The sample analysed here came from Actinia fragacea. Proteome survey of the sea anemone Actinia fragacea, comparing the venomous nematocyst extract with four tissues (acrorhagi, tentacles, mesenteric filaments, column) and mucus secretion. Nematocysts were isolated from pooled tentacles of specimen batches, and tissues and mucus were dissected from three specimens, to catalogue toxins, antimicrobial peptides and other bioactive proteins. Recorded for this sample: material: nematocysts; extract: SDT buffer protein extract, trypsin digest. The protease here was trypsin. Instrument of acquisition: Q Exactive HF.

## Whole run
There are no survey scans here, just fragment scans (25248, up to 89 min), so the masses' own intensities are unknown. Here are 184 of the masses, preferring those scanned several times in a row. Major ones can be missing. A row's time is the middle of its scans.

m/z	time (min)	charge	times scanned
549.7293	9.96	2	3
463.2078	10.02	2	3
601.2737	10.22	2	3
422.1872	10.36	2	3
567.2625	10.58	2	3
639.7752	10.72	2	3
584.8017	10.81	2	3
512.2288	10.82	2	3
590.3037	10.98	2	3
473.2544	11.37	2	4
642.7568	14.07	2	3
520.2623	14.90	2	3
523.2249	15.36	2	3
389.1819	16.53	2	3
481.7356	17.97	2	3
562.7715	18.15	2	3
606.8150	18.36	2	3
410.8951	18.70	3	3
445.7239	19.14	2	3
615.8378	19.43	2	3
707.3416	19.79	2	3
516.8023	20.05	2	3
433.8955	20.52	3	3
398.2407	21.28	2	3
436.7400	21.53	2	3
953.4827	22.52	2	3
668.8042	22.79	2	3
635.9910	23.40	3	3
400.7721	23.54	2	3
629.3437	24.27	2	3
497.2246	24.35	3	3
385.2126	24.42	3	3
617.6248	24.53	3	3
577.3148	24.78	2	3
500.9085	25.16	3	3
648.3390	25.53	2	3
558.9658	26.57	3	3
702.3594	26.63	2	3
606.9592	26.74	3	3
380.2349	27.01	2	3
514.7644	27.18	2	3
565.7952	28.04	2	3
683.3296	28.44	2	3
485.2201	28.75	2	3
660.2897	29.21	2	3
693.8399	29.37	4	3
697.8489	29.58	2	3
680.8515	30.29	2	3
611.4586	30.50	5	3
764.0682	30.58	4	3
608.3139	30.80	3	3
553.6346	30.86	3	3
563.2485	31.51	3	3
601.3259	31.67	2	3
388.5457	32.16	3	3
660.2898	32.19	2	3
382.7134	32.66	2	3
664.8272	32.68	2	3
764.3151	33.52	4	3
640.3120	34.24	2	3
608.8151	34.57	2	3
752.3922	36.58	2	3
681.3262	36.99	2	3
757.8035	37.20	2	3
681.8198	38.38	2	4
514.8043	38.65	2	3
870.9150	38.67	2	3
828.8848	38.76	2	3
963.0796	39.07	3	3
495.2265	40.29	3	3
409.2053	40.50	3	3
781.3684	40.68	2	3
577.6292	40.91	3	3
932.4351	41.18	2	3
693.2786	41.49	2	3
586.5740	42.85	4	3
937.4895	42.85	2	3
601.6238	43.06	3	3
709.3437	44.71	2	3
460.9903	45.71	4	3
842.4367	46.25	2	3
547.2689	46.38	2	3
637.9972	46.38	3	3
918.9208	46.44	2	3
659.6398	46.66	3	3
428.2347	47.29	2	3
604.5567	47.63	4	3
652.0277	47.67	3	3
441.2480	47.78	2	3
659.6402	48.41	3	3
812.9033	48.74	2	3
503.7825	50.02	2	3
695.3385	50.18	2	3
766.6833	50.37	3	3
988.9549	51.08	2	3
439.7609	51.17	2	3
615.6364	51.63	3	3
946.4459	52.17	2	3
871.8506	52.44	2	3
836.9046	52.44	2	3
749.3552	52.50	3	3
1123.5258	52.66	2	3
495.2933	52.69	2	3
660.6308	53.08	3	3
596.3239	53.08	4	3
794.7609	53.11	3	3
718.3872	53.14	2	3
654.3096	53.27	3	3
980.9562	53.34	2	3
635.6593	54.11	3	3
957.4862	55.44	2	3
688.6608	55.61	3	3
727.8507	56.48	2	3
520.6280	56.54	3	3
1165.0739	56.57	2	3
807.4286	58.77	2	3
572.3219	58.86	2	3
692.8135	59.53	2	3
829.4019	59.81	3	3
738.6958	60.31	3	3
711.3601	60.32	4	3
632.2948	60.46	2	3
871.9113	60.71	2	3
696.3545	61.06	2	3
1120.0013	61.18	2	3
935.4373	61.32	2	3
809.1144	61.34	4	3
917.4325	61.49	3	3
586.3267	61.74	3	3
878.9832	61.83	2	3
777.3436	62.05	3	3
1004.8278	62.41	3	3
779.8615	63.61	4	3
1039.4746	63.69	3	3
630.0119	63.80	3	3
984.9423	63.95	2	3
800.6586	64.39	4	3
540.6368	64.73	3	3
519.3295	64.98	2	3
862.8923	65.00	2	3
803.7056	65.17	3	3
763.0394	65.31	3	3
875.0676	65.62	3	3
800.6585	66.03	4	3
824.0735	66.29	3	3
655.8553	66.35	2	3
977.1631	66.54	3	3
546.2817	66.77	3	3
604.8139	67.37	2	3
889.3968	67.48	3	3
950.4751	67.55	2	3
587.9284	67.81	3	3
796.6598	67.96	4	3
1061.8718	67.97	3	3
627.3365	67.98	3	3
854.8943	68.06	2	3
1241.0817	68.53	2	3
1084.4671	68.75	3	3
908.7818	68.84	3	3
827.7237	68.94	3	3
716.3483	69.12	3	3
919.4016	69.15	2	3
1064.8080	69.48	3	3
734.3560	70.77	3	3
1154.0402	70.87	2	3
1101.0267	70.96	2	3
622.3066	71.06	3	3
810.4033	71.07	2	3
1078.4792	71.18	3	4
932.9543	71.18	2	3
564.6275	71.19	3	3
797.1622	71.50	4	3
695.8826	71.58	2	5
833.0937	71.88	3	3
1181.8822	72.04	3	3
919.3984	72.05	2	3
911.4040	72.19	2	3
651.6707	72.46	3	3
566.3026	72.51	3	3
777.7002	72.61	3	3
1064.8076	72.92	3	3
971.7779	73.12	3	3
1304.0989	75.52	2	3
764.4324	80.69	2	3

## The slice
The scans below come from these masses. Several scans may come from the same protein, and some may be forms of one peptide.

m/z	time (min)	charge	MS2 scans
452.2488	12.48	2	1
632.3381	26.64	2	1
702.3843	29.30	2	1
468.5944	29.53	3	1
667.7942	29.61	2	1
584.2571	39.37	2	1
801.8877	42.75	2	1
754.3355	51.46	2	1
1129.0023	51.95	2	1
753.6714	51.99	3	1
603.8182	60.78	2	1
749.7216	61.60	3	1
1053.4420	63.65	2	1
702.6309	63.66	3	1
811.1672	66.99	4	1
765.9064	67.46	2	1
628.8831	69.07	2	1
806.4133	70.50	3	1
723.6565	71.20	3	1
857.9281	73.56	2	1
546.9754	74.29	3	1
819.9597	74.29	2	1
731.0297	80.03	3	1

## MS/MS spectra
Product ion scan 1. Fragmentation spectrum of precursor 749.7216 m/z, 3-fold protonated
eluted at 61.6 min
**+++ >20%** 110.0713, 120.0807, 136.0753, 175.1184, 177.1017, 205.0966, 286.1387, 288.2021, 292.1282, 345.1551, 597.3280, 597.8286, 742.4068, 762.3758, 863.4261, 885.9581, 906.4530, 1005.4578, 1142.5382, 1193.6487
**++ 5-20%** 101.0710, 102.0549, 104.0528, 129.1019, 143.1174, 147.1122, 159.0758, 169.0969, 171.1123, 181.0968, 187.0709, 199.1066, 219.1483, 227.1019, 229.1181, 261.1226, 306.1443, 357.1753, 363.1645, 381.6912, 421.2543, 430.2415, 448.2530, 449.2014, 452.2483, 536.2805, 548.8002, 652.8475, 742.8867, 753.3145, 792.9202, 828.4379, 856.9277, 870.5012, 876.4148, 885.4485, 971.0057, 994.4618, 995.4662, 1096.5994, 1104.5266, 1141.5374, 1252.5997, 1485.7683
Peptide: GFTGIDAVYQPPEKPELDLR at M+2 [55%]; or GFTGIDAVYQ(+0.98)PPEKPELDLR at M+1 [45%]
Either deamidation, or the instrument picked a heavier isotope.
Matched peaks, taking the likeliest candidate:
175.1184 → y1
288.2021 → y2
742.4068 → y6
870.5012 → y7
1096.5994 → y9
548.8002 → y9^2
1193.6487 → y10
597.3280 → y10^2
742.8867 → y12^2
885.4485 → y15^2
205.0966 → b2
306.1443 → b3
363.1645 → b4
652.8475 → y11-NH3^2
345.1551 → b4-H2O
177.1017 → a2
143.1174 → internal-GI-CO
159.0758 → internal-TG
171.1123 → internal-GI
187.0709 → internal-DA
199.1066 → internal-PE-CO
227.1019 → internal-PE
229.1181 → internal-ID
286.1387 → internal-GID
292.1282 → internal-YQ
357.1753 → internal-GIDA
449.2014 → internal-DAVY
452.2483 → internal-PPEK
101.0710 → imm(Q)
102.0549 → imm(E)
120.0807 → imm(F)
136.0753 → imm(Y)
597.8286 → y10^2 iso1
885.9581 → y15^2 iso1

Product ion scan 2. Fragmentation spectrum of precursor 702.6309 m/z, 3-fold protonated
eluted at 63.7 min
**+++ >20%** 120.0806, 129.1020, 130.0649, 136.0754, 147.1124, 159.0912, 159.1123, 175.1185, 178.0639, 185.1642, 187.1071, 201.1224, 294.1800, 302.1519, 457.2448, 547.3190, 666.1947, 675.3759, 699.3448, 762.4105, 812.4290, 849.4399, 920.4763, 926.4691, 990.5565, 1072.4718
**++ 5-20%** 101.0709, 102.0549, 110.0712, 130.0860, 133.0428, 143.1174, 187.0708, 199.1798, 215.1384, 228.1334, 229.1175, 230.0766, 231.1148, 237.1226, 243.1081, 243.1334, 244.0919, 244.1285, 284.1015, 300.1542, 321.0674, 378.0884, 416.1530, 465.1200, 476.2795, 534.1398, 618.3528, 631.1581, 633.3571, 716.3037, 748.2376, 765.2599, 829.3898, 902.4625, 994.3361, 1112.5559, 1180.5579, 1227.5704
Peptide: C(+57.02)C(+57.02)GSSNVNDWNINQYFK [99%]
Matched peaks:
147.1124 → y1
294.1800 → y2
457.2448 → y3
699.3448 → y5
812.4290 → y6
926.4691 → y7
1112.5559 → y8
1227.5704 → y9
321.0674 → b2
378.0884 → b3
465.1200 → b4
666.1947 → b6
765.2599 → b7
994.3361 → b9
129.1020 → y1-H2O
130.0860 → y1-NH3
534.1398 → b5-H2O
748.2376 → b7-NH3
133.0428 → a1
228.1334 → internal-NI
230.0766 → internal-ND
243.1081 → internal-NQ
416.1530 → internal-NDW
101.0709 → imm(Q)
120.0806 → imm(F)
136.0754 → imm(Y)
159.0912 → imm(W)

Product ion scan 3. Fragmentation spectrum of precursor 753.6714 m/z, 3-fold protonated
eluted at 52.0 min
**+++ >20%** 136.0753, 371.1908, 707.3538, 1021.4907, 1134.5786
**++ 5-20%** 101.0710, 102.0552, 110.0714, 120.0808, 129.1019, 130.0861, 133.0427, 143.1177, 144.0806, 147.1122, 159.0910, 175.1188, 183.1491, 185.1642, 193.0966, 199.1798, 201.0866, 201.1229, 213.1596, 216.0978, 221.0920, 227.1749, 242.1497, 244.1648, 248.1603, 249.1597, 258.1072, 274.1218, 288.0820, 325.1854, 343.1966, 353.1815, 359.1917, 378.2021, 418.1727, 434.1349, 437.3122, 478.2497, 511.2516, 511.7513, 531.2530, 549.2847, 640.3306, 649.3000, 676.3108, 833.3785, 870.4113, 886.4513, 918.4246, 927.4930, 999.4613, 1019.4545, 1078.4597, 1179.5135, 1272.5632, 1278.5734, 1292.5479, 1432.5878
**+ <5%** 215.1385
Peptide: GYNTLYIC(+57.02)GTDEYGTATETK at M+2 [99%]
Matched peaks:
147.1122 → y1
248.1603 → y2
478.2497 → y4
549.2847 → y5
707.3538 → y7
870.4113 → y8
999.4613 → y9
1272.5632 → y12
1432.5878 → y13
221.0920 → b2
129.1019 → y1-H2O
130.0861 → y1-NH3
359.1917 → y3-H2O
418.1727 → b4-H2O
531.2530 → b5-H2O
193.0966 → a2
378.2021 → internal-TLY
434.1349 → internal-C(+57.02)GTD
102.0552 → imm(E)
133.0427 → imm(C(cam))
136.0753 → imm(Y)

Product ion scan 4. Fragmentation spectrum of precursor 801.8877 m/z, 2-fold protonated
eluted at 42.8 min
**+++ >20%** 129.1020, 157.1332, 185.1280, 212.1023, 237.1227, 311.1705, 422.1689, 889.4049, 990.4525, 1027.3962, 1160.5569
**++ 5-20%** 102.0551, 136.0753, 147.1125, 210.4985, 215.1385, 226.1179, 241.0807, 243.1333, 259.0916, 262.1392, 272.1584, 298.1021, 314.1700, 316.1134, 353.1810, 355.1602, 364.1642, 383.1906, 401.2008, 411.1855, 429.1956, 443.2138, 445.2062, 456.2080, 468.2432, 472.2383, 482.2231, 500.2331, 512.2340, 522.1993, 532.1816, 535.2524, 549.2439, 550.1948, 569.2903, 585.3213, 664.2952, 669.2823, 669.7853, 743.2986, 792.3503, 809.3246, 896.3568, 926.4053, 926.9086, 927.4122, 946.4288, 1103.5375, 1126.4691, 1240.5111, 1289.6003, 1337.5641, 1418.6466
Peptide: ALEEGITPQEIC(+57.02)DK [99%]
Matched peaks:
147.1125 → y1
262.1392 → y2
422.1689 → y3
535.2524 → y4
664.2952 → y5
792.3503 → y6
889.4049 → y7
445.2062 → y7^2
990.4525 → y8
1103.5375 → y9
1160.5569 → y10
1289.6003 → y11
1418.6466 → y12
185.1280 → b2
314.1700 → b3
443.2138 → b4
500.2331 → b5
129.1020 → y1-H2O
482.2231 → b5-H2O
157.1332 → a2
472.2383 → a5
215.1385 → internal-IT
226.1179 → internal-PQ
241.0807 → internal-EE-H2O
243.1333 → internal-LE
259.0916 → internal-EE
272.1584 → internal-GIT
298.1021 → internal-EEG-H2O
316.1134 → internal-EEG
355.1602 → internal-PQE
401.2008 → internal-EGIT
429.1956 → internal-LEEG
456.2080 → internal-TPQE
468.2432 → internal-PQEI
743.2986 → internal-PQEIC(+57.02)D
102.0551 → imm(E)
Looks chimeric with: TYPNVMSMENAGC(+57.02)K, 2+, precursor 801.34. Ions: y3 364.1642, y5 549.2439, y7 809.3246, y8 896.3568, y9 1027.3962, y10 1126.4691, y11 1240.5111, y12 1337.5641

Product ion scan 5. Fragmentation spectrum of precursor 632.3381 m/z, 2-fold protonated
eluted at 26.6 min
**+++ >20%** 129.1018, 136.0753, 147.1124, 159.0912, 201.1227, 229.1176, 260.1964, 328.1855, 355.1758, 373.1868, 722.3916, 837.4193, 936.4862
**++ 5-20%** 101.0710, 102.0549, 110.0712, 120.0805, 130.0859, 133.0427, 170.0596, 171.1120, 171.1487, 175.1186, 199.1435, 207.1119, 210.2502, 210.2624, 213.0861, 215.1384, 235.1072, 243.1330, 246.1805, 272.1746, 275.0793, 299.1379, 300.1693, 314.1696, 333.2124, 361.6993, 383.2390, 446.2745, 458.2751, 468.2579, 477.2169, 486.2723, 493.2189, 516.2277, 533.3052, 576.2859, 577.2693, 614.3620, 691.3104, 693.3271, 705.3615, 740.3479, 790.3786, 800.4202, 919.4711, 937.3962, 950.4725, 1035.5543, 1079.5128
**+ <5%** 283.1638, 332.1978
Peptide: DLVVDPNQHVK [99%]
Matched peaks:
147.1124 → y1
246.1805 → y2
383.2390 → y3
722.3916 → y6
361.6993 → y6^2
837.4193 → y7
936.4862 → y8
1035.5543 → y9
229.1176 → b2
328.1855 → b3
129.1018 → y1-H2O
130.0859 → y1-NH3
705.3615 → y6-NH3
201.1227 → a2
171.1487 → internal-VV-CO
199.1435 → internal-VV
213.0861 → internal-DP
314.1696 → internal-VVD
477.2169 → internal-PNQH
576.2859 → internal-PNQHV
101.0710 → imm(Q)
110.0712 → imm(H)

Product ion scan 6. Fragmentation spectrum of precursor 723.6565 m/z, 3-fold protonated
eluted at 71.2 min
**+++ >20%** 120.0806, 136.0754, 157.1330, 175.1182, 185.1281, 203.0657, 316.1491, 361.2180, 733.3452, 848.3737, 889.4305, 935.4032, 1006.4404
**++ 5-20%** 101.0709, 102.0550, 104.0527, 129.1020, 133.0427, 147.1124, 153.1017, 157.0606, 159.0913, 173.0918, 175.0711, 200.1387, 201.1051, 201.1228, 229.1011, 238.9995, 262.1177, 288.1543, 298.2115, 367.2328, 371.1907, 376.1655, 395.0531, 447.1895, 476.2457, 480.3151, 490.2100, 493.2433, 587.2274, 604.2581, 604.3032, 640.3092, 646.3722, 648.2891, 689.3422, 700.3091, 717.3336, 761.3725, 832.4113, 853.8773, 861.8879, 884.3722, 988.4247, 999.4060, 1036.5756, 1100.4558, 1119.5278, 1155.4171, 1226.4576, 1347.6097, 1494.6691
Peptide: SDLMPMFNNLASDEQDSVR [99%]
Matched peaks:
175.1182 → y1
361.2180 → y3
476.2457 → y4
604.3032 → y5
733.3452 → y6
848.3737 → y7
935.4032 → y8
1006.4404 → y9
1119.5278 → y10
1347.6097 → y12
1494.6691 → y13
861.8879 → y15^2
203.0657 → b2
316.1491 → b3
447.1895 → b4
988.4247 → y9-H2O
175.0711 → a2
288.1543 → a3
157.1330 → internal-LA-CO
185.1281 → internal-LA
201.1051 → internal-MP-CO
229.1011 → internal-MP
262.1177 → internal-FN
376.1655 → internal-PMF
490.2100 → internal-PMFN
717.3336 → internal-PMFNNL
101.0709 → imm(Q)
102.0550 → imm(E)
104.0527 → imm(M)
120.0806 → imm(F)

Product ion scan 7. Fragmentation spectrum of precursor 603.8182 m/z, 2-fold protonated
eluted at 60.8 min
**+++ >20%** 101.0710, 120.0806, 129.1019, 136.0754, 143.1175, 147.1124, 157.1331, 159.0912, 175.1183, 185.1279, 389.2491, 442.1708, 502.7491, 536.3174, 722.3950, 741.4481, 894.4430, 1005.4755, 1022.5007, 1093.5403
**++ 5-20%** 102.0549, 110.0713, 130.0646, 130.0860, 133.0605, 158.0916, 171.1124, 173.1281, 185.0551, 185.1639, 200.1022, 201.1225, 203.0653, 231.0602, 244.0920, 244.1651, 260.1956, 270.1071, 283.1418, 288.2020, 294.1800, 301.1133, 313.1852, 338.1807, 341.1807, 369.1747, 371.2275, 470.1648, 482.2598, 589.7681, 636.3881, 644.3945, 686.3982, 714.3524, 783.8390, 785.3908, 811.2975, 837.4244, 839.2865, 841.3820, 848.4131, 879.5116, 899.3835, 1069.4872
Peptide: LAQGDWFTLR [99%]
Matched peaks:
175.1183 → y1
288.2020 → y2
389.2491 → y3
536.3174 → y4
722.3950 → y5
837.4244 → y6
894.4430 → y7
1022.5007 → y8
1093.5403 → y9
185.1279 → b2
313.1852 → b3
158.0916 → y1-NH3
1005.4755 → y8-NH3
502.7491 → y8-H2O^2
157.1331 → a2
200.1022 → internal-AQ
301.1133 → internal-QGD
101.0710 → imm(Q)
120.0806 → imm(F)
159.0912 → imm(W)

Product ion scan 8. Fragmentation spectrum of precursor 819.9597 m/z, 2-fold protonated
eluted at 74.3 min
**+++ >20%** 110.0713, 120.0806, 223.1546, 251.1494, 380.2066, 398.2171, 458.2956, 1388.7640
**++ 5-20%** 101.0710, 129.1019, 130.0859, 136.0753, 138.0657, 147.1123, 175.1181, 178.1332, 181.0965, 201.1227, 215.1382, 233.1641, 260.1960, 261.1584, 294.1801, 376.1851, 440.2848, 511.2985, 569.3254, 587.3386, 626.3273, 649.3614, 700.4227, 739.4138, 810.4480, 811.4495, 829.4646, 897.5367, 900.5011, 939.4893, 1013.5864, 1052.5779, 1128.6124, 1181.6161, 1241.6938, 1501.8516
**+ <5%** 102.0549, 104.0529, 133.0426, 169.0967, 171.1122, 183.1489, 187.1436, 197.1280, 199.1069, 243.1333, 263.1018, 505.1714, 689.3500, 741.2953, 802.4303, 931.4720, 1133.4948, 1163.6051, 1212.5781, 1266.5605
Peptide: HLFLDLAELEPTLK [99%]
Matched peaks:
147.1123 → y1
260.1960 → y2
458.2956 → y4
587.3386 → y5
700.4227 → y6
829.4646 → y7
900.5011 → y8
1013.5864 → y9
1128.6124 → y10
1241.6938 → y11
1388.7640 → y12
1501.8516 → y13
251.1494 → b2
398.2171 → b3
511.2985 → b4
626.3273 → b5
739.4138 → b6
810.4480 → b7
939.4893 → b8
1052.5779 → b9
1181.6161 → b10
129.1019 → y1-H2O
130.0859 → y1-NH3
440.2848 → y4-H2O
569.3254 → y5-H2O
380.2066 → b3-H2O
1163.6051 → b10-H2O
223.1546 → a2
811.4495 → precursor-NH3^2
171.1122 → internal-PT-CO
181.0965 → internal-PT-H2O
187.1436 → internal-TL-CO
197.1280 → internal-TL-H2O
199.1069 → internal-PT
215.1382 → internal-TL
233.1641 → internal-LF-CO
243.1333 → internal-EL
261.1584 → internal-LF
376.1851 → internal-FLD
102.0549 → imm(E)
110.0713 → imm(H)
120.0806 → imm(F)

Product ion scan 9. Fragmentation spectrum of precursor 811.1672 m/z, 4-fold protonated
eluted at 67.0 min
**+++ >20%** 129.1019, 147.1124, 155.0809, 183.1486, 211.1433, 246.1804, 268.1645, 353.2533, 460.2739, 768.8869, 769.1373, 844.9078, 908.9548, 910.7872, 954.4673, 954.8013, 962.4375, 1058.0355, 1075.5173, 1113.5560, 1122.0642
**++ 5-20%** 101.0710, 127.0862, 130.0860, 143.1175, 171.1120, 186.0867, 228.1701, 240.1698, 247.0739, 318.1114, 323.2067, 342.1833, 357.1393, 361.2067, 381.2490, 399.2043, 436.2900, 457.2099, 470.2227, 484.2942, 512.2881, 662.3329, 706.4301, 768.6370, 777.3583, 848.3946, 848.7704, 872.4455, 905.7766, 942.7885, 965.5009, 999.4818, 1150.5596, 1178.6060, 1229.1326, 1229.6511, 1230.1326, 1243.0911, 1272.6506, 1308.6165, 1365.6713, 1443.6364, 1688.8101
Peptide: IGPLMDASTIQGQIKPC(+57.02)LDKLNADSDVDVK [99%]
Matched peaks:
147.1124 → y1
246.1804 → y2
361.2067 → y3
460.2739 → y4
662.3329 → y6
777.3583 → y7
848.3946 → y8
962.4375 → y9
1075.5173 → y10
1688.8101 → y15
844.9078 → y15^2
908.9548 → y16^2
965.5009 → y17^2
1058.0355 → y19^2
1122.0642 → y20^2
1178.6060 → y21^2
1229.1326 → y22^2
1272.6506 → y23^2
848.7704 → y23^3
872.4455 → y24^3
1365.6713 → y25^2
910.7872 → y25^3
954.4673 → y26^3
768.6370 → y28^4
171.1120 → b2
268.1645 → b3
381.2490 → b4
512.2881 → b5
999.4818 → b28^3
129.1019 → y1-H2O
130.0860 → y1-NH3
228.1701 → y2-H2O
1113.5560 → y20-NH3^2
143.1175 → a2
240.1698 → a3
353.2533 → a4
484.2942 → a5
127.0862 → internal-GP-CO
155.0809 → internal-GP
183.1486 → internal-PL-CO
186.0867 → internal-QG
211.1433 → internal-PL
247.0739 → internal-MD
318.1114 → internal-MDA
342.1833 → internal-PLM
399.2043 → internal-GPLM
457.2099 → internal-PLMD
101.0710 → imm(Q)
768.8869 → y28^4 iso1
769.1373 → y28^4 iso2
954.8013 → y26^3 iso1

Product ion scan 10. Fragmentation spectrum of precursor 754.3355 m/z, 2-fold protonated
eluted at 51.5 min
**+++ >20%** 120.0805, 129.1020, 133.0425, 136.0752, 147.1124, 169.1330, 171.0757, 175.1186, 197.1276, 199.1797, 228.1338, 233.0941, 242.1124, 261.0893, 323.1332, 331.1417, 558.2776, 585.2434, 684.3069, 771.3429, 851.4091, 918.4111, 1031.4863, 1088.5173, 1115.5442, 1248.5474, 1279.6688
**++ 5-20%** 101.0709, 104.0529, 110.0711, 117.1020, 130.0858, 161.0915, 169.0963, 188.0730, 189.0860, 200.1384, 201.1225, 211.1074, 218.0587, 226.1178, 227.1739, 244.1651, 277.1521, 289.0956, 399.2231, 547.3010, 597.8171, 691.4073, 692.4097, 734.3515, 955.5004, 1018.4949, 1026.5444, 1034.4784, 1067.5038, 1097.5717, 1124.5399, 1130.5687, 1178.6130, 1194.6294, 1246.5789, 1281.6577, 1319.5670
Peptide: TSAC(+57.02)GLFSVC(+57.02)YSR [99%]
Matched peaks:
175.1186 → y1
585.2434 → y4
684.3069 → y5
771.3429 → y6
918.4111 → y7
1031.4863 → y8
1088.5173 → y9
1248.5474 → y10
189.0860 → b2
171.0757 → b2-H2O
242.1124 → b3-H2O
161.0915 → a2
289.0956 → internal-AC(+57.02)G
331.1417 → internal-C(+57.02)GL
120.0805 → imm(F)
133.0425 → imm(C(cam))
136.0752 → imm(Y)

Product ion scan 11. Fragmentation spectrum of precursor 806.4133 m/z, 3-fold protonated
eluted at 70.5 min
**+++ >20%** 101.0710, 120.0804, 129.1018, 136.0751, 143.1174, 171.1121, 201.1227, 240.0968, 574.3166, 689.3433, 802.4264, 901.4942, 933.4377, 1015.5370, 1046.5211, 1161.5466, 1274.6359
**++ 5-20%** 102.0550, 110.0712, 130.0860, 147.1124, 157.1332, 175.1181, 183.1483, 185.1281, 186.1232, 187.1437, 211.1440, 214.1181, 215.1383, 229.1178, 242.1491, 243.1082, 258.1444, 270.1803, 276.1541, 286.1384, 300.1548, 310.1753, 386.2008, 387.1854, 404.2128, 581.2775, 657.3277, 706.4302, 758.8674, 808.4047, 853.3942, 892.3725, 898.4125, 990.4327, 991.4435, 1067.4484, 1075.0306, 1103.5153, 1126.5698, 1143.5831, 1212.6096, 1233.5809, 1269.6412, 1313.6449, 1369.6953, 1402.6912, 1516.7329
Peptide: GIVNYRDDIDLQNVIDGIQEK [99%]
Matched peaks:
147.1124 → y1
276.1541 → y2
404.2128 → y3
574.3166 → y5
689.3433 → y6
802.4264 → y7
901.4942 → y8
1015.5370 → y9
171.1121 → b2
270.1803 → b3
933.4377 → b8
1046.5211 → b9
1161.5466 → b10
581.2775 → b10^2
1274.6359 → b11
1402.6912 → b12
1516.7329 → b13
758.8674 → b13^2
808.4047 → b14^2
129.1018 → y1-H2O
130.0860 → y1-NH3
258.1444 → y2-H2O
386.2008 → y3-H2O
387.1854 → y3-NH3
1126.5698 → y10-NH3
143.1174 → a2
186.1232 → internal-VN-CO
201.1227 → internal-DI-CO
214.1181 → internal-VN
229.1178 → internal-DI
242.1491 → internal-LQ
243.1082 → internal-QN
286.1384 → internal-IDG
101.0710 → imm(Q)
102.0550 → imm(E)
136.0751 → imm(Y)

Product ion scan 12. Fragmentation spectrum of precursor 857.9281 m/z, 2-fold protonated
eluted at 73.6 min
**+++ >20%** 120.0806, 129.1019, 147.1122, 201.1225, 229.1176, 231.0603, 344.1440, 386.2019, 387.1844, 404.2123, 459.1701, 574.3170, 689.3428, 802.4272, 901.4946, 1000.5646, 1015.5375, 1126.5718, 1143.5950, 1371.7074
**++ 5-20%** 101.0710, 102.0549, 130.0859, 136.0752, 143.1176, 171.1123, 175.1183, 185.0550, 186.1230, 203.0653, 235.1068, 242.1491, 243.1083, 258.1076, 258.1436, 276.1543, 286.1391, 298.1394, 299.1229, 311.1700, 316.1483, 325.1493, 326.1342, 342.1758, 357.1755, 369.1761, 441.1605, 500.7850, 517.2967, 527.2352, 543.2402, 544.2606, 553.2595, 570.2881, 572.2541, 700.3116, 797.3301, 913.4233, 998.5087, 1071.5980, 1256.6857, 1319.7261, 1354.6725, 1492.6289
Relative to scan 11, the neutral mass is about 702.38 Da lighter. Shared peaks include scan 11's y1, y2, y3, y5, y6, y7, y8 and y9. Moved by the same mass: that scan's b8 to 231.0603 (b2 here), b9 to 344.1440 (b3 here), b10 to 459.1701 (b4 here), b11 to 572.2541 (b5 here), b12 to 700.3116 (b6 here).
Peptide: DDIDLQNVIDGIQEK [99%]
Matched peaks:
147.1122 → y1
276.1543 → y2
404.2123 → y3
517.2967 → y4
574.3170 → y5
689.3428 → y6
802.4272 → y7
901.4946 → y8
1015.5375 → y9
1143.5950 → y10
1256.6857 → y11
1371.7074 → y12
231.0603 → b2
344.1440 → b3
459.1701 → b4
572.2541 → b5
700.3116 → b6
913.4233 → b8
129.1019 → y1-H2O
130.0859 → y1-NH3
258.1436 → y2-H2O
386.2019 → y3-H2O
387.1844 → y3-NH3
998.5087 → y9-NH3
1126.5718 → y10-NH3
1354.6725 → y12-NH3
326.1342 → b3-H2O
441.1605 → b4-H2O
797.3301 → b7-NH3
203.0653 → a2
316.1483 → a3
544.2606 → a5
143.1176 → internal-GI-CO
171.1123 → internal-GI
201.1225 → internal-DI-CO
229.1176 → internal-DI
242.1491 → internal-LQ
243.1083 → internal-QN
258.1076 → internal-QE
286.1391 → internal-IDG
342.1758 → internal-QNV
357.1755 → internal-DLQ
101.0710 → imm(Q)
102.0549 → imm(E)

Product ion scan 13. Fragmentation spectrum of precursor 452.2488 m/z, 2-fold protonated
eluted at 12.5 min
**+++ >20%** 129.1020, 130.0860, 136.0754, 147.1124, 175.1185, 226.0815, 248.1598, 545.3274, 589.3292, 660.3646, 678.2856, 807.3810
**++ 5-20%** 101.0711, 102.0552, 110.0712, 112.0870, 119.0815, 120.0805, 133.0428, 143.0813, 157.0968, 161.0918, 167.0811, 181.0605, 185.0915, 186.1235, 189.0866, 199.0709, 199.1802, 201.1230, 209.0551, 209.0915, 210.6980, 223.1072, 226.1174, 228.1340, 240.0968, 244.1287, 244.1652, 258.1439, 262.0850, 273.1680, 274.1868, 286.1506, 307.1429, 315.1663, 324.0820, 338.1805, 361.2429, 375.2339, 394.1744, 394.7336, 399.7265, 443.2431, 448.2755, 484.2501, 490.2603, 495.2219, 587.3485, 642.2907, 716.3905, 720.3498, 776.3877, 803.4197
Peptide: DKAVDSLR [99%]
Matched peaks:
175.1185 → y1
375.2339 → y3
490.2603 → y4
589.3292 → y5
660.3646 → y6
394.7336 → y7^2
244.1287 → b2
315.1663 → b3
226.1174 → b2-H2O
443.2431 → precursor-H2O^2
112.0870 → imm(R-NH3)

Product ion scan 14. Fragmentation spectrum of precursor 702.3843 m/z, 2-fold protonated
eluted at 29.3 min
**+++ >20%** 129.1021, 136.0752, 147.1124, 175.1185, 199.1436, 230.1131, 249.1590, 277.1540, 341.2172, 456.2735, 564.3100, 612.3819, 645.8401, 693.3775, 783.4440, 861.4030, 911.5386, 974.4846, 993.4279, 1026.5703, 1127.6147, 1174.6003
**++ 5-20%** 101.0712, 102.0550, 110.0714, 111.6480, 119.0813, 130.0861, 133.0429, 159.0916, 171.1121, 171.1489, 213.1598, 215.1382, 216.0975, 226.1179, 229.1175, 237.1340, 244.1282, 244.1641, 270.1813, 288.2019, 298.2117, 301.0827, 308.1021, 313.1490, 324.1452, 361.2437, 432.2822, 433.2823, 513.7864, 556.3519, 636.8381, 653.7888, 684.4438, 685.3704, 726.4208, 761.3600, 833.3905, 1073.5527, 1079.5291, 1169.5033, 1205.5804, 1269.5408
Peptide: LYTDKGNPNLLR [99%]
Matched peaks:
175.1185 → y1
288.2019 → y2
612.3819 → y5
726.4208 → y6
783.4440 → y7
911.5386 → y8
456.2735 → y8^2
1026.5703 → y9
513.7864 → y9^2
1127.6147 → y10
564.3100 → y10^2
645.8401 → y11^2
277.1540 → b2
636.8381 → y11-H2O^2
249.1590 → a2
693.3775 → precursor-H2O^2
244.1282 → internal-DK
341.2172 → internal-NLL
136.0752 → imm(Y)

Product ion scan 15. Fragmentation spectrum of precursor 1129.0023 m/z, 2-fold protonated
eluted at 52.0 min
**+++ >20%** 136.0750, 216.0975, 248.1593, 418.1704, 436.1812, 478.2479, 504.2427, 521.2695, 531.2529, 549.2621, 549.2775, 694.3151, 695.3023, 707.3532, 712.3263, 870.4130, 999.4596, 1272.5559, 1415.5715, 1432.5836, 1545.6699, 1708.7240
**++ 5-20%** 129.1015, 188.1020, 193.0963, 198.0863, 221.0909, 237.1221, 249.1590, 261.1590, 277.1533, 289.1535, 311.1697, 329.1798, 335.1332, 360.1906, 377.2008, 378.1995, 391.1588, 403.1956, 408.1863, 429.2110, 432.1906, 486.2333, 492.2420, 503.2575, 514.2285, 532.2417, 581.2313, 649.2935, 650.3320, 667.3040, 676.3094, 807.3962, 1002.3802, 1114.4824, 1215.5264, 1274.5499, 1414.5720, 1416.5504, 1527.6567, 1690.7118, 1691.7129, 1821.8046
Peptide: GYNTLYIC(+57.02)GTDEYGTATETK [99%]
Matched peaks:
248.1593 → y2
377.2008 → y3
478.2479 → y4
650.3320 → y6
707.3532 → y7
870.4130 → y8
999.4596 → y9
1114.4824 → y10
1215.5264 → y11
1272.5559 → y12
1432.5836 → y13
1545.6699 → y14
1821.8046 → y16
221.0909 → b2
335.1332 → b3
436.1812 → b4
549.2621 → b5
712.3263 → b6
1708.7240 → b15
129.1015 → y1-H2O
1414.5720 → y13-H2O
1527.6567 → y14-H2O
418.1704 → b4-H2O
531.2529 → b5-H2O
532.2417 → b5-NH3
694.3151 → b6-H2O
695.3023 → b6-NH3
807.3962 → b7-H2O
1690.7118 → b15-H2O
193.0963 → a2
408.1863 → a4
521.2695 → a5
188.1020 → internal-NT-CO
198.0863 → internal-NT-H2O
216.0975 → internal-NT
249.1590 → internal-LY-CO
277.1533 → internal-LY
311.1697 → internal-NTL-H2O
329.1798 → internal-NTL
360.1906 → internal-TLY-H2O
378.1995 → internal-TLY
432.1906 → internal-IC(+57.02)GT
492.2420 → internal-YNTL
136.0750 → imm(Y)
1691.7129 → b15-H2O iso1

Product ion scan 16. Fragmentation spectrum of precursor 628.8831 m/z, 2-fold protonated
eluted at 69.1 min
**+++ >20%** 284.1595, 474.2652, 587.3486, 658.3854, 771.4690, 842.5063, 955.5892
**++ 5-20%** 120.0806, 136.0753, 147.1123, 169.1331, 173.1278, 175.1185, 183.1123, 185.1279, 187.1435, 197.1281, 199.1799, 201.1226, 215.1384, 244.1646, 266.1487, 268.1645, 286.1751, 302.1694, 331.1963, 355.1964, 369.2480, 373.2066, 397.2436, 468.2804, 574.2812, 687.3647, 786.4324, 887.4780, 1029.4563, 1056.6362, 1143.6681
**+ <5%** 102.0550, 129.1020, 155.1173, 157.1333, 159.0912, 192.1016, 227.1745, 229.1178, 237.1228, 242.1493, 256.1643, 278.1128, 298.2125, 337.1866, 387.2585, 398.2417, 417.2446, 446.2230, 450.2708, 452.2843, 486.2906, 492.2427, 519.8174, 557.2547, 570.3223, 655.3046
Peptide: LSTIALALGLER [99%]
Matched peaks:
175.1185 → y1
417.2446 → y3
474.2652 → y4
587.3486 → y5
658.3854 → y6
771.4690 → y7
842.5063 → y8
955.5892 → y9
1056.6362 → y10
1143.6681 → y11
201.1226 → b2
302.1694 → b3
486.2906 → b5
570.3223 → y5-NH3
519.8174 → y10-H2O^2
183.1123 → b2-H2O
284.1595 → b3-H2O
397.2436 → b4-H2O
468.2804 → b5-H2O
173.1278 → a2
157.1333 → internal-IA-CO
185.1279 → internal-IA
187.1435 → internal-TI-CO
197.1281 → internal-TI-H2O
215.1384 → internal-TI
242.1493 → internal-ALG
256.1643 → internal-ALA
268.1645 → internal-TIA-H2O
286.1751 → internal-TIA
298.2125 → internal-IAL
369.2480 → internal-IALA
373.2066 → internal-STIA
102.0550 → imm(E)

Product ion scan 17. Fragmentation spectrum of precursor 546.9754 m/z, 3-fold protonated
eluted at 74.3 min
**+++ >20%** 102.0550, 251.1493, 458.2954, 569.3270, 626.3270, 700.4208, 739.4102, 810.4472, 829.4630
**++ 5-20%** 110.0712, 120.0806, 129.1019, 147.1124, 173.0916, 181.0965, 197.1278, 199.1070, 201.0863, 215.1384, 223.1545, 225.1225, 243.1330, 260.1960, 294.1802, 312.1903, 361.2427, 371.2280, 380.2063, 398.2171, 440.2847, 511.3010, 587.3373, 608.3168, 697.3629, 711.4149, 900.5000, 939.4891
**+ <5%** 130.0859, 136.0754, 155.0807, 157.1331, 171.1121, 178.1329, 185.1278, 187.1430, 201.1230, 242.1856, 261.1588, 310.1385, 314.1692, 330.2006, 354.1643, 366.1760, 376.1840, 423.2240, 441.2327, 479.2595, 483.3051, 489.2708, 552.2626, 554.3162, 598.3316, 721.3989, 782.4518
Same neutral mass as scan 8, at another charge and at about the same time. Shared peaks include scan 8's b8, y1, y2, y4, y5, y6, y7 and y8.
Peptide: HLFLDLAELEPTLK [99%]
Matched peaks:
147.1124 → y1
260.1960 → y2
361.2427 → y3
458.2954 → y4
587.3373 → y5
700.4208 → y6
829.4630 → y7
900.5000 → y8
251.1493 → b2
398.2171 → b3
511.3010 → b4
626.3270 → b5
739.4102 → b6
810.4472 → b7
939.4891 → b8
129.1019 → y1-H2O
130.0859 → y1-NH3
242.1856 → y2-H2O
440.2847 → y4-H2O
569.3270 → y5-H2O
380.2063 → b3-H2O
608.3168 → b5-H2O
721.3989 → b6-H2O
223.1545 → a2
483.3051 → a4
598.3316 → a5
711.4149 → a6
782.4518 → a7
157.1331 → internal-LA-CO
171.1121 → internal-PT-CO
173.0916 → internal-AE-CO
181.0965 → internal-PT-H2O
185.1278 → internal-LA
187.1430 → internal-TL-CO
197.1278 → internal-TL-H2O
199.1070 → internal-PT
201.0863 → internal-AE
215.1384 → internal-TL
225.1225 → internal-EL-H2O
243.1330 → internal-EL
261.1588 → internal-LF
294.1802 → internal-PTL-H2O
312.1903 → internal-PTL
314.1692 → internal-LAE
376.1840 → internal-FLD
441.2327 → internal-LEPT
489.2708 → internal-LFLD
102.0550 → imm(E)
110.0712 → imm(H)
120.0806 → imm(F)

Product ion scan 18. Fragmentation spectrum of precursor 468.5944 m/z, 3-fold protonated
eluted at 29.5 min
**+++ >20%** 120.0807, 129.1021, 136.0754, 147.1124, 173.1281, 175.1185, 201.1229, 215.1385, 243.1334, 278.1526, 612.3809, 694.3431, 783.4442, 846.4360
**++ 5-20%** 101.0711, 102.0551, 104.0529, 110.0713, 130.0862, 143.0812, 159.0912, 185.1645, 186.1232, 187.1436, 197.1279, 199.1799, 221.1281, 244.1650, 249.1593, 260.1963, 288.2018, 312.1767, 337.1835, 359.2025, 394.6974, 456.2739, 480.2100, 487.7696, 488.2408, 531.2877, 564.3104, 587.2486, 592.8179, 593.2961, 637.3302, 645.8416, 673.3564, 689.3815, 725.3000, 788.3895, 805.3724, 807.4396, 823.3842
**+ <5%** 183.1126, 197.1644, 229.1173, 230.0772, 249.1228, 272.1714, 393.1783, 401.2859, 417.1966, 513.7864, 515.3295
The same neutral mass as scan 14, in a different charge state and at about the same time. The peaks in common include that scan's y1, y2, y5, y7, y8^2, y9^2, y10^2 and y11^2.
Peptide: LYTDKGNPNLLR [99%]
Matched peaks:
175.1185 → y1
288.2018 → y2
401.2859 → y3
515.3295 → y4
612.3809 → y5
783.4442 → y7
456.2739 → y8^2
513.7864 → y9^2
564.3104 → y10^2
645.8416 → y11^2
637.3302 → y11-NH3^2
249.1593 → a2
136.0754 → imm(Y)

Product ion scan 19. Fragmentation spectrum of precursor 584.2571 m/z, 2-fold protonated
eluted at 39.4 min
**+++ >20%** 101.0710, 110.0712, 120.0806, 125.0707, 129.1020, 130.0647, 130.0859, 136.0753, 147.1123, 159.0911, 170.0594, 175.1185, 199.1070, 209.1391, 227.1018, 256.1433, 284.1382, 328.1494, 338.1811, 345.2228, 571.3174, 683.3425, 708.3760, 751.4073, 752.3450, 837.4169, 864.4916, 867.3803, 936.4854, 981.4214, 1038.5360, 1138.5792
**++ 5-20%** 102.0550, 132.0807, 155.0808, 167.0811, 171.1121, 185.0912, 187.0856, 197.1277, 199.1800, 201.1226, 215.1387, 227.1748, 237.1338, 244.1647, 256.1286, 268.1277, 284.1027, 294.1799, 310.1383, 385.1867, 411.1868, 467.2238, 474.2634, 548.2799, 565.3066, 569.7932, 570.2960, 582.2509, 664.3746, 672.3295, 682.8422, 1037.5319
Peptide: WNDGLDEYR [99%]
Matched peaks:
175.1185 → y1
338.1811 → y2
467.2238 → y3
582.2509 → y4
867.3803 → y7
981.4214 → y8
284.1027 → b2-NH3
102.0550 → imm(E)
136.0753 → imm(Y)
159.0911 → imm(W)

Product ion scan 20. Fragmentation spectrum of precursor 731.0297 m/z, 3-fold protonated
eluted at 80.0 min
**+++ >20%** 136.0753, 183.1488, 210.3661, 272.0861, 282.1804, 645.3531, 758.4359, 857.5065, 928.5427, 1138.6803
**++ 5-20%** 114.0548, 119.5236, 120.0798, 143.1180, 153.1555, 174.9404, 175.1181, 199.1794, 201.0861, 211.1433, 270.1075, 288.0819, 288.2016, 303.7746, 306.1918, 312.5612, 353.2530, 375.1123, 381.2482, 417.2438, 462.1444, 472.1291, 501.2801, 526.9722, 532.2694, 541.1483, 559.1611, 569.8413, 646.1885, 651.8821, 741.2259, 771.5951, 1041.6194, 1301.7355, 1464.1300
Peptide: (+42.01)-ASSDGDDSLYPIAVLIDELR [99%]
Matched peaks:
175.1181 → y1
288.2016 → y2
417.2438 → y3
532.2694 → y4
645.3531 → y5
758.4359 → y6
857.5065 → y7
928.5427 → y8
1041.6194 → y9
1138.6803 → y10
569.8413 → y10^2
1301.7355 → y11
114.0548 → b1
201.0861 → b2
270.1075 → b3-H2O
183.1488 → internal-PI-CO
211.1433 → internal-PI
282.1804 → internal-PIA
288.0819 → internal-DGD
375.1123 → internal-SDGD
381.2482 → internal-PIAV
136.0753 → imm(Y)

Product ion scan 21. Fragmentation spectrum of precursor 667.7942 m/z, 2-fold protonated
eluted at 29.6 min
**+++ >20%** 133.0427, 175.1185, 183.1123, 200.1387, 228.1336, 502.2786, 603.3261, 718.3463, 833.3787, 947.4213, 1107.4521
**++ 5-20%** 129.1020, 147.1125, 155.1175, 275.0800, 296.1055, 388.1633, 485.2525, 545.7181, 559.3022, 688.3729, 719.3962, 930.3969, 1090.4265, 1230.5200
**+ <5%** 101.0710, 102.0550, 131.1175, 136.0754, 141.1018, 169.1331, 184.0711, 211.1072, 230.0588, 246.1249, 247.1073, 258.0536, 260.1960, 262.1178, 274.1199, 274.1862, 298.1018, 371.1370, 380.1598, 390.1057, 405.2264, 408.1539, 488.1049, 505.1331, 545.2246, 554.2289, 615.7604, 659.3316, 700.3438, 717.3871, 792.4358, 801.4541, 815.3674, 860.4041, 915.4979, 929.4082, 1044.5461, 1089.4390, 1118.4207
Peptide: NLC(+57.02)NDDTPMVR [99%]
Matched peaks:
175.1185 → y1
274.1862 → y2
405.2264 → y3
502.2786 → y4
603.3261 → y5
718.3463 → y6
833.3787 → y7
947.4213 → y8
1107.4521 → y9
554.2289 → y9^2
228.1336 → b2
388.1633 → b3
485.2525 → y4-NH3
700.3438 → y6-H2O
815.3674 → y7-H2O
929.4082 → y8-H2O
930.3969 → y8-NH3
1089.4390 → y9-H2O
1090.4265 → y9-NH3
545.2246 → y9-H2O^2
545.7181 → y9-NH3^2
211.1072 → b2-NH3
371.1370 → b3-NH3
200.1387 → a2
246.1249 → internal-LC(+57.02)-CO
274.1199 → internal-LC(+57.02)
275.0800 → internal-C(+57.02)N
390.1057 → internal-C(+57.02)ND
505.1331 → internal-C(+57.02)NDD
133.0427 → imm(C(cam))

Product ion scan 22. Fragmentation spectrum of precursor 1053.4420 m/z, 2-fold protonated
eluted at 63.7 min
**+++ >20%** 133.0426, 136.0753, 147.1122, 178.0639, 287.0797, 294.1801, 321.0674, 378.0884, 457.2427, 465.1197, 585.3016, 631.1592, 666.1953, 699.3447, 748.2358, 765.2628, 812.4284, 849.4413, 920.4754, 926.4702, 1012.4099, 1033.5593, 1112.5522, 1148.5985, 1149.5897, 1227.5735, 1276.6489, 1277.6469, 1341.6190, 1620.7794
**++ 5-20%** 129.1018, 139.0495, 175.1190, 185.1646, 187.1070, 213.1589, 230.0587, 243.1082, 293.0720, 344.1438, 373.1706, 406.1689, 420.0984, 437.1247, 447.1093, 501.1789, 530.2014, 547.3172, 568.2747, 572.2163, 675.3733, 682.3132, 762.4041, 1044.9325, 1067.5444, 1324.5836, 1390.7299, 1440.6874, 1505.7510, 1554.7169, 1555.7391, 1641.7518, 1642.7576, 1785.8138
The same neutral mass as scan 2, in a different charge state and at about the same time. Shared peaks include that scan's y1, y2, y3, y5, y6, y7, y8 and y9.
Peptide: C(+57.02)C(+57.02)GSSNVNDWNINQYFK [99%]
Matched peaks:
147.1122 → y1
294.1801 → y2
457.2427 → y3
585.3016 → y4
699.3447 → y5
812.4284 → y6
926.4702 → y7
1112.5522 → y8
1227.5735 → y9
1341.6190 → y10
1440.6874 → y11
1554.7169 → y12
1641.7518 → y13
1785.8138 → y15
321.0674 → b2
378.0884 → b3
465.1197 → b4
666.1953 → b6
765.2628 → b7
129.1018 → y1-H2O
568.2747 → y4-NH3
682.3132 → y5-NH3
1324.5836 → y10-NH3
447.1093 → b4-H2O
748.2358 → b7-NH3
133.0426 → a1
293.0720 → a2
437.1247 → a4
1044.9325 → precursor-NH3^2
243.1082 → internal-NQ
406.1689 → internal-NQY
530.2014 → internal-NDWN
136.0753 → imm(Y)
1642.7576 → y13 iso1

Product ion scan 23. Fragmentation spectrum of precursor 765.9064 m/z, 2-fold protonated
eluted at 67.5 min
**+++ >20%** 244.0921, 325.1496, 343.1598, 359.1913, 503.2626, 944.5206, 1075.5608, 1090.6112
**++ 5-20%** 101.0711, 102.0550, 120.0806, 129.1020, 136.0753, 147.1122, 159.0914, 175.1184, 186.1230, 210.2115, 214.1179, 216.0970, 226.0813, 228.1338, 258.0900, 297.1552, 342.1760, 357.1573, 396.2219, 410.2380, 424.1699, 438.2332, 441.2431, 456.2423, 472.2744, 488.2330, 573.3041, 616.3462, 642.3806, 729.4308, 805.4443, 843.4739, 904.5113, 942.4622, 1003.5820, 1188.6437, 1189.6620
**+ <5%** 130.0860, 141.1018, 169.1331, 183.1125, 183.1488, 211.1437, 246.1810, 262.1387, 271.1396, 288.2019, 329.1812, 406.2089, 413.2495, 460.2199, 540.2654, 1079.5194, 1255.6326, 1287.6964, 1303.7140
Peptide: ENVLMTNILPC(+57.02)VK [99%]
Matched peaks:
147.1122 → y1
246.1810 → y2
406.2089 → y3
503.2626 → y4
616.3462 → y5
729.4308 → y6
843.4739 → y7
944.5206 → y8
1075.5608 → y9
1188.6437 → y10
244.0921 → b2
343.1598 → b3
456.2423 → b4
129.1020 → y1-H2O
130.0860 → y1-NH3
226.0813 → b2-H2O
325.1496 → b3-H2O
438.2332 → b4-H2O
102.0550 → a1
216.0970 → a2
183.1488 → internal-LP-CO
186.1230 → internal-NV-CO
211.1437 → internal-LP
214.1179 → internal-NV
258.0900 → internal-PC(+57.02)
329.1812 → internal-TNI
357.1573 → internal-PC(+57.02)V
460.2199 → internal-LMTN
Looks chimeric with: AGVNVSVVYGILPDK, 2+, precursor 765.93. Ions: b3 228.1338, y2 262.1387, b4 342.1760, y3 359.1913, b5 441.2431, y4 472.2744, y6 642.3806, y7 805.4443, y8 904.5113, y9 1003.5820, y10 1090.6112, y12 1303.7140

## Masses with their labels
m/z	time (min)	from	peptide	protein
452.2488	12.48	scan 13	DKAVDSLR	Serine/threonine-protein phosphatase 2A 65 kDa regulatory subunit A alpha isoform-like (A0A6P8IC47)
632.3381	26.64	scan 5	DLVVDPNQHVK	Serine/threonine-protein phosphatase 2A 65 kDa regulatory subunit A alpha isoform-like (A0A6P8IC47)
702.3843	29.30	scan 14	LYTDKGNPNLLR	Methionine--tRNA ligase, cytoplasmic (A0A6P8J327)
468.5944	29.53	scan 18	LYTDKGNPNLLR	Methionine--tRNA ligase, cytoplasmic (A0A6P8J327)
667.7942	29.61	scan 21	NLC(+57.02)NDDTPMVR	Serine/threonine-protein phosphatase 2A 65 kDa regulatory subunit A alpha isoform-like (A0A6P8IC47)
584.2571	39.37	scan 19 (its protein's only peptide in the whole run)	WNDGLDEYR	Bifunctional 3'-phosphoadenosine 5'-phosphosulfate synthase-like (A0A6P8IJ58) (rests on one peptide)
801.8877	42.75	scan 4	ALEEGITPQEIC(+57.02)DK	Methionine--tRNA ligase, cytoplasmic (A0A6P8J327)
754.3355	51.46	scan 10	TSAC(+57.02)GLFSVC(+57.02)YSR	Serine/threonine-protein phosphatase 2A 65 kDa regulatory subunit A alpha isoform-like (A0A6P8IC47)
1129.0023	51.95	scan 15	GYNTLYIC(+57.02)GTDEYGTATETK	Methionine--tRNA ligase, cytoplasmic (A0A6P8J327)
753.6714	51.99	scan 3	GYNTLYIC(+57.02)GTDEYGTATETK at M+2	Methionine--tRNA ligase, cytoplasmic (A0A6P8J327)
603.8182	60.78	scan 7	LAQGDWFTLR	Serine/threonine-protein phosphatase 2A 65 kDa regulatory subunit A alpha isoform-like (A0A6P8IC47)
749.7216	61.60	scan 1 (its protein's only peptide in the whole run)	GFTGIDAVYQPPEKPELDLR at M+2 (uncertain)	Bifunctional 3'-phosphoadenosine 5'-phosphosulfate synthase-like (A0A6P8IJ58) (rests on one peptide)
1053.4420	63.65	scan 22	C(+57.02)C(+57.02)GSSNVNDWNINQYFK	Tetraspanin (A0A6P8IUG2)
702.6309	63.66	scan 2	C(+57.02)C(+57.02)GSSNVNDWNINQYFK	Tetraspanin (A0A6P8IUG2)
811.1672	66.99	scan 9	IGPLMDASTIQGQIKPC(+57.02)LDKLNADSDVDVK	Serine/threonine-protein phosphatase 2A 65 kDa regulatory subunit A alpha isoform-like (A0A6P8IC47)
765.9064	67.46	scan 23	ENVLMTNILPC(+57.02)VK	Serine/threonine-protein phosphatase 2A 65 kDa regulatory subunit A alpha isoform-like (A0A6P8IC47)
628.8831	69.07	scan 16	LSTIALALGLER	Serine/threonine-protein phosphatase 2A 65 kDa regulatory subunit A alpha isoform-like (A0A6P8IC47)
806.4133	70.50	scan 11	GIVNYRDDIDLQNVIDGIQEK	Tetraspanin (A0A6P8IUG2)
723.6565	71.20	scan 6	SDLMPMFNNLASDEQDSVR	Serine/threonine-protein phosphatase 2A 65 kDa regulatory subunit A alpha isoform-like (A0A6P8IC47)
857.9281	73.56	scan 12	DDIDLQNVIDGIQEK	Tetraspanin (A0A6P8IUG2)
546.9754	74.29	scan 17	HLFLDLAELEPTLK	Methionine--tRNA ligase, cytoplasmic (A0A6P8J327)
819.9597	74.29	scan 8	HLFLDLAELEPTLK	Methionine--tRNA ligase, cytoplasmic (A0A6P8J327)
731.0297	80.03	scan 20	(+42.01)-ASSDGDDSLYPIAVLIDELR	Serine/threonine-protein phosphatase 2A 65 kDa regulatory subunit A alpha isoform-like (A0A6P8IC47)

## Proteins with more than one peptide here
- Scans 1 and 19: 2 peptides of Bifunctional 3'-phosphoadenosine 5'-phosphosulfate synthase-like (LOC116301877, A0A6P8IJ58, Actinia tenebrosa). These scans cover residues 60-79 and 265-273 of its 500 residues.
- Scans 2, 11, 12 and 22: 3 peptides of Tetraspanin (LOC116305016, A0A6P8IUG2, Actinia tenebrosa). These scans cover residues 126-146 and 149-165 of its 284 residues.
- Scans 3, 4, 8, 14, 15, 17 and 18: 4 peptides of Methionine--tRNA ligase, cytoplasmic (LOC116307821, A0A6P8J327, Actinia tenebrosa). These scans cover residues 39-50, 349-382 and 496-509 of its 890 residues.
- Scans 5, 6, 7, 9, 10, 13, 16, 20, 21 and 23: 10 peptides of Serine/threonine-protein phosphatase 2A 65 kDa regulatory subunit A alpha isoform-like (LOC116298252, A0A6P8IC47, Actinia tenebrosa). These scans cover residues 2-21, 35-46, 106-113, 135-157, 172-182, 203-221, 319-342 and 547-576 of its 586 residues.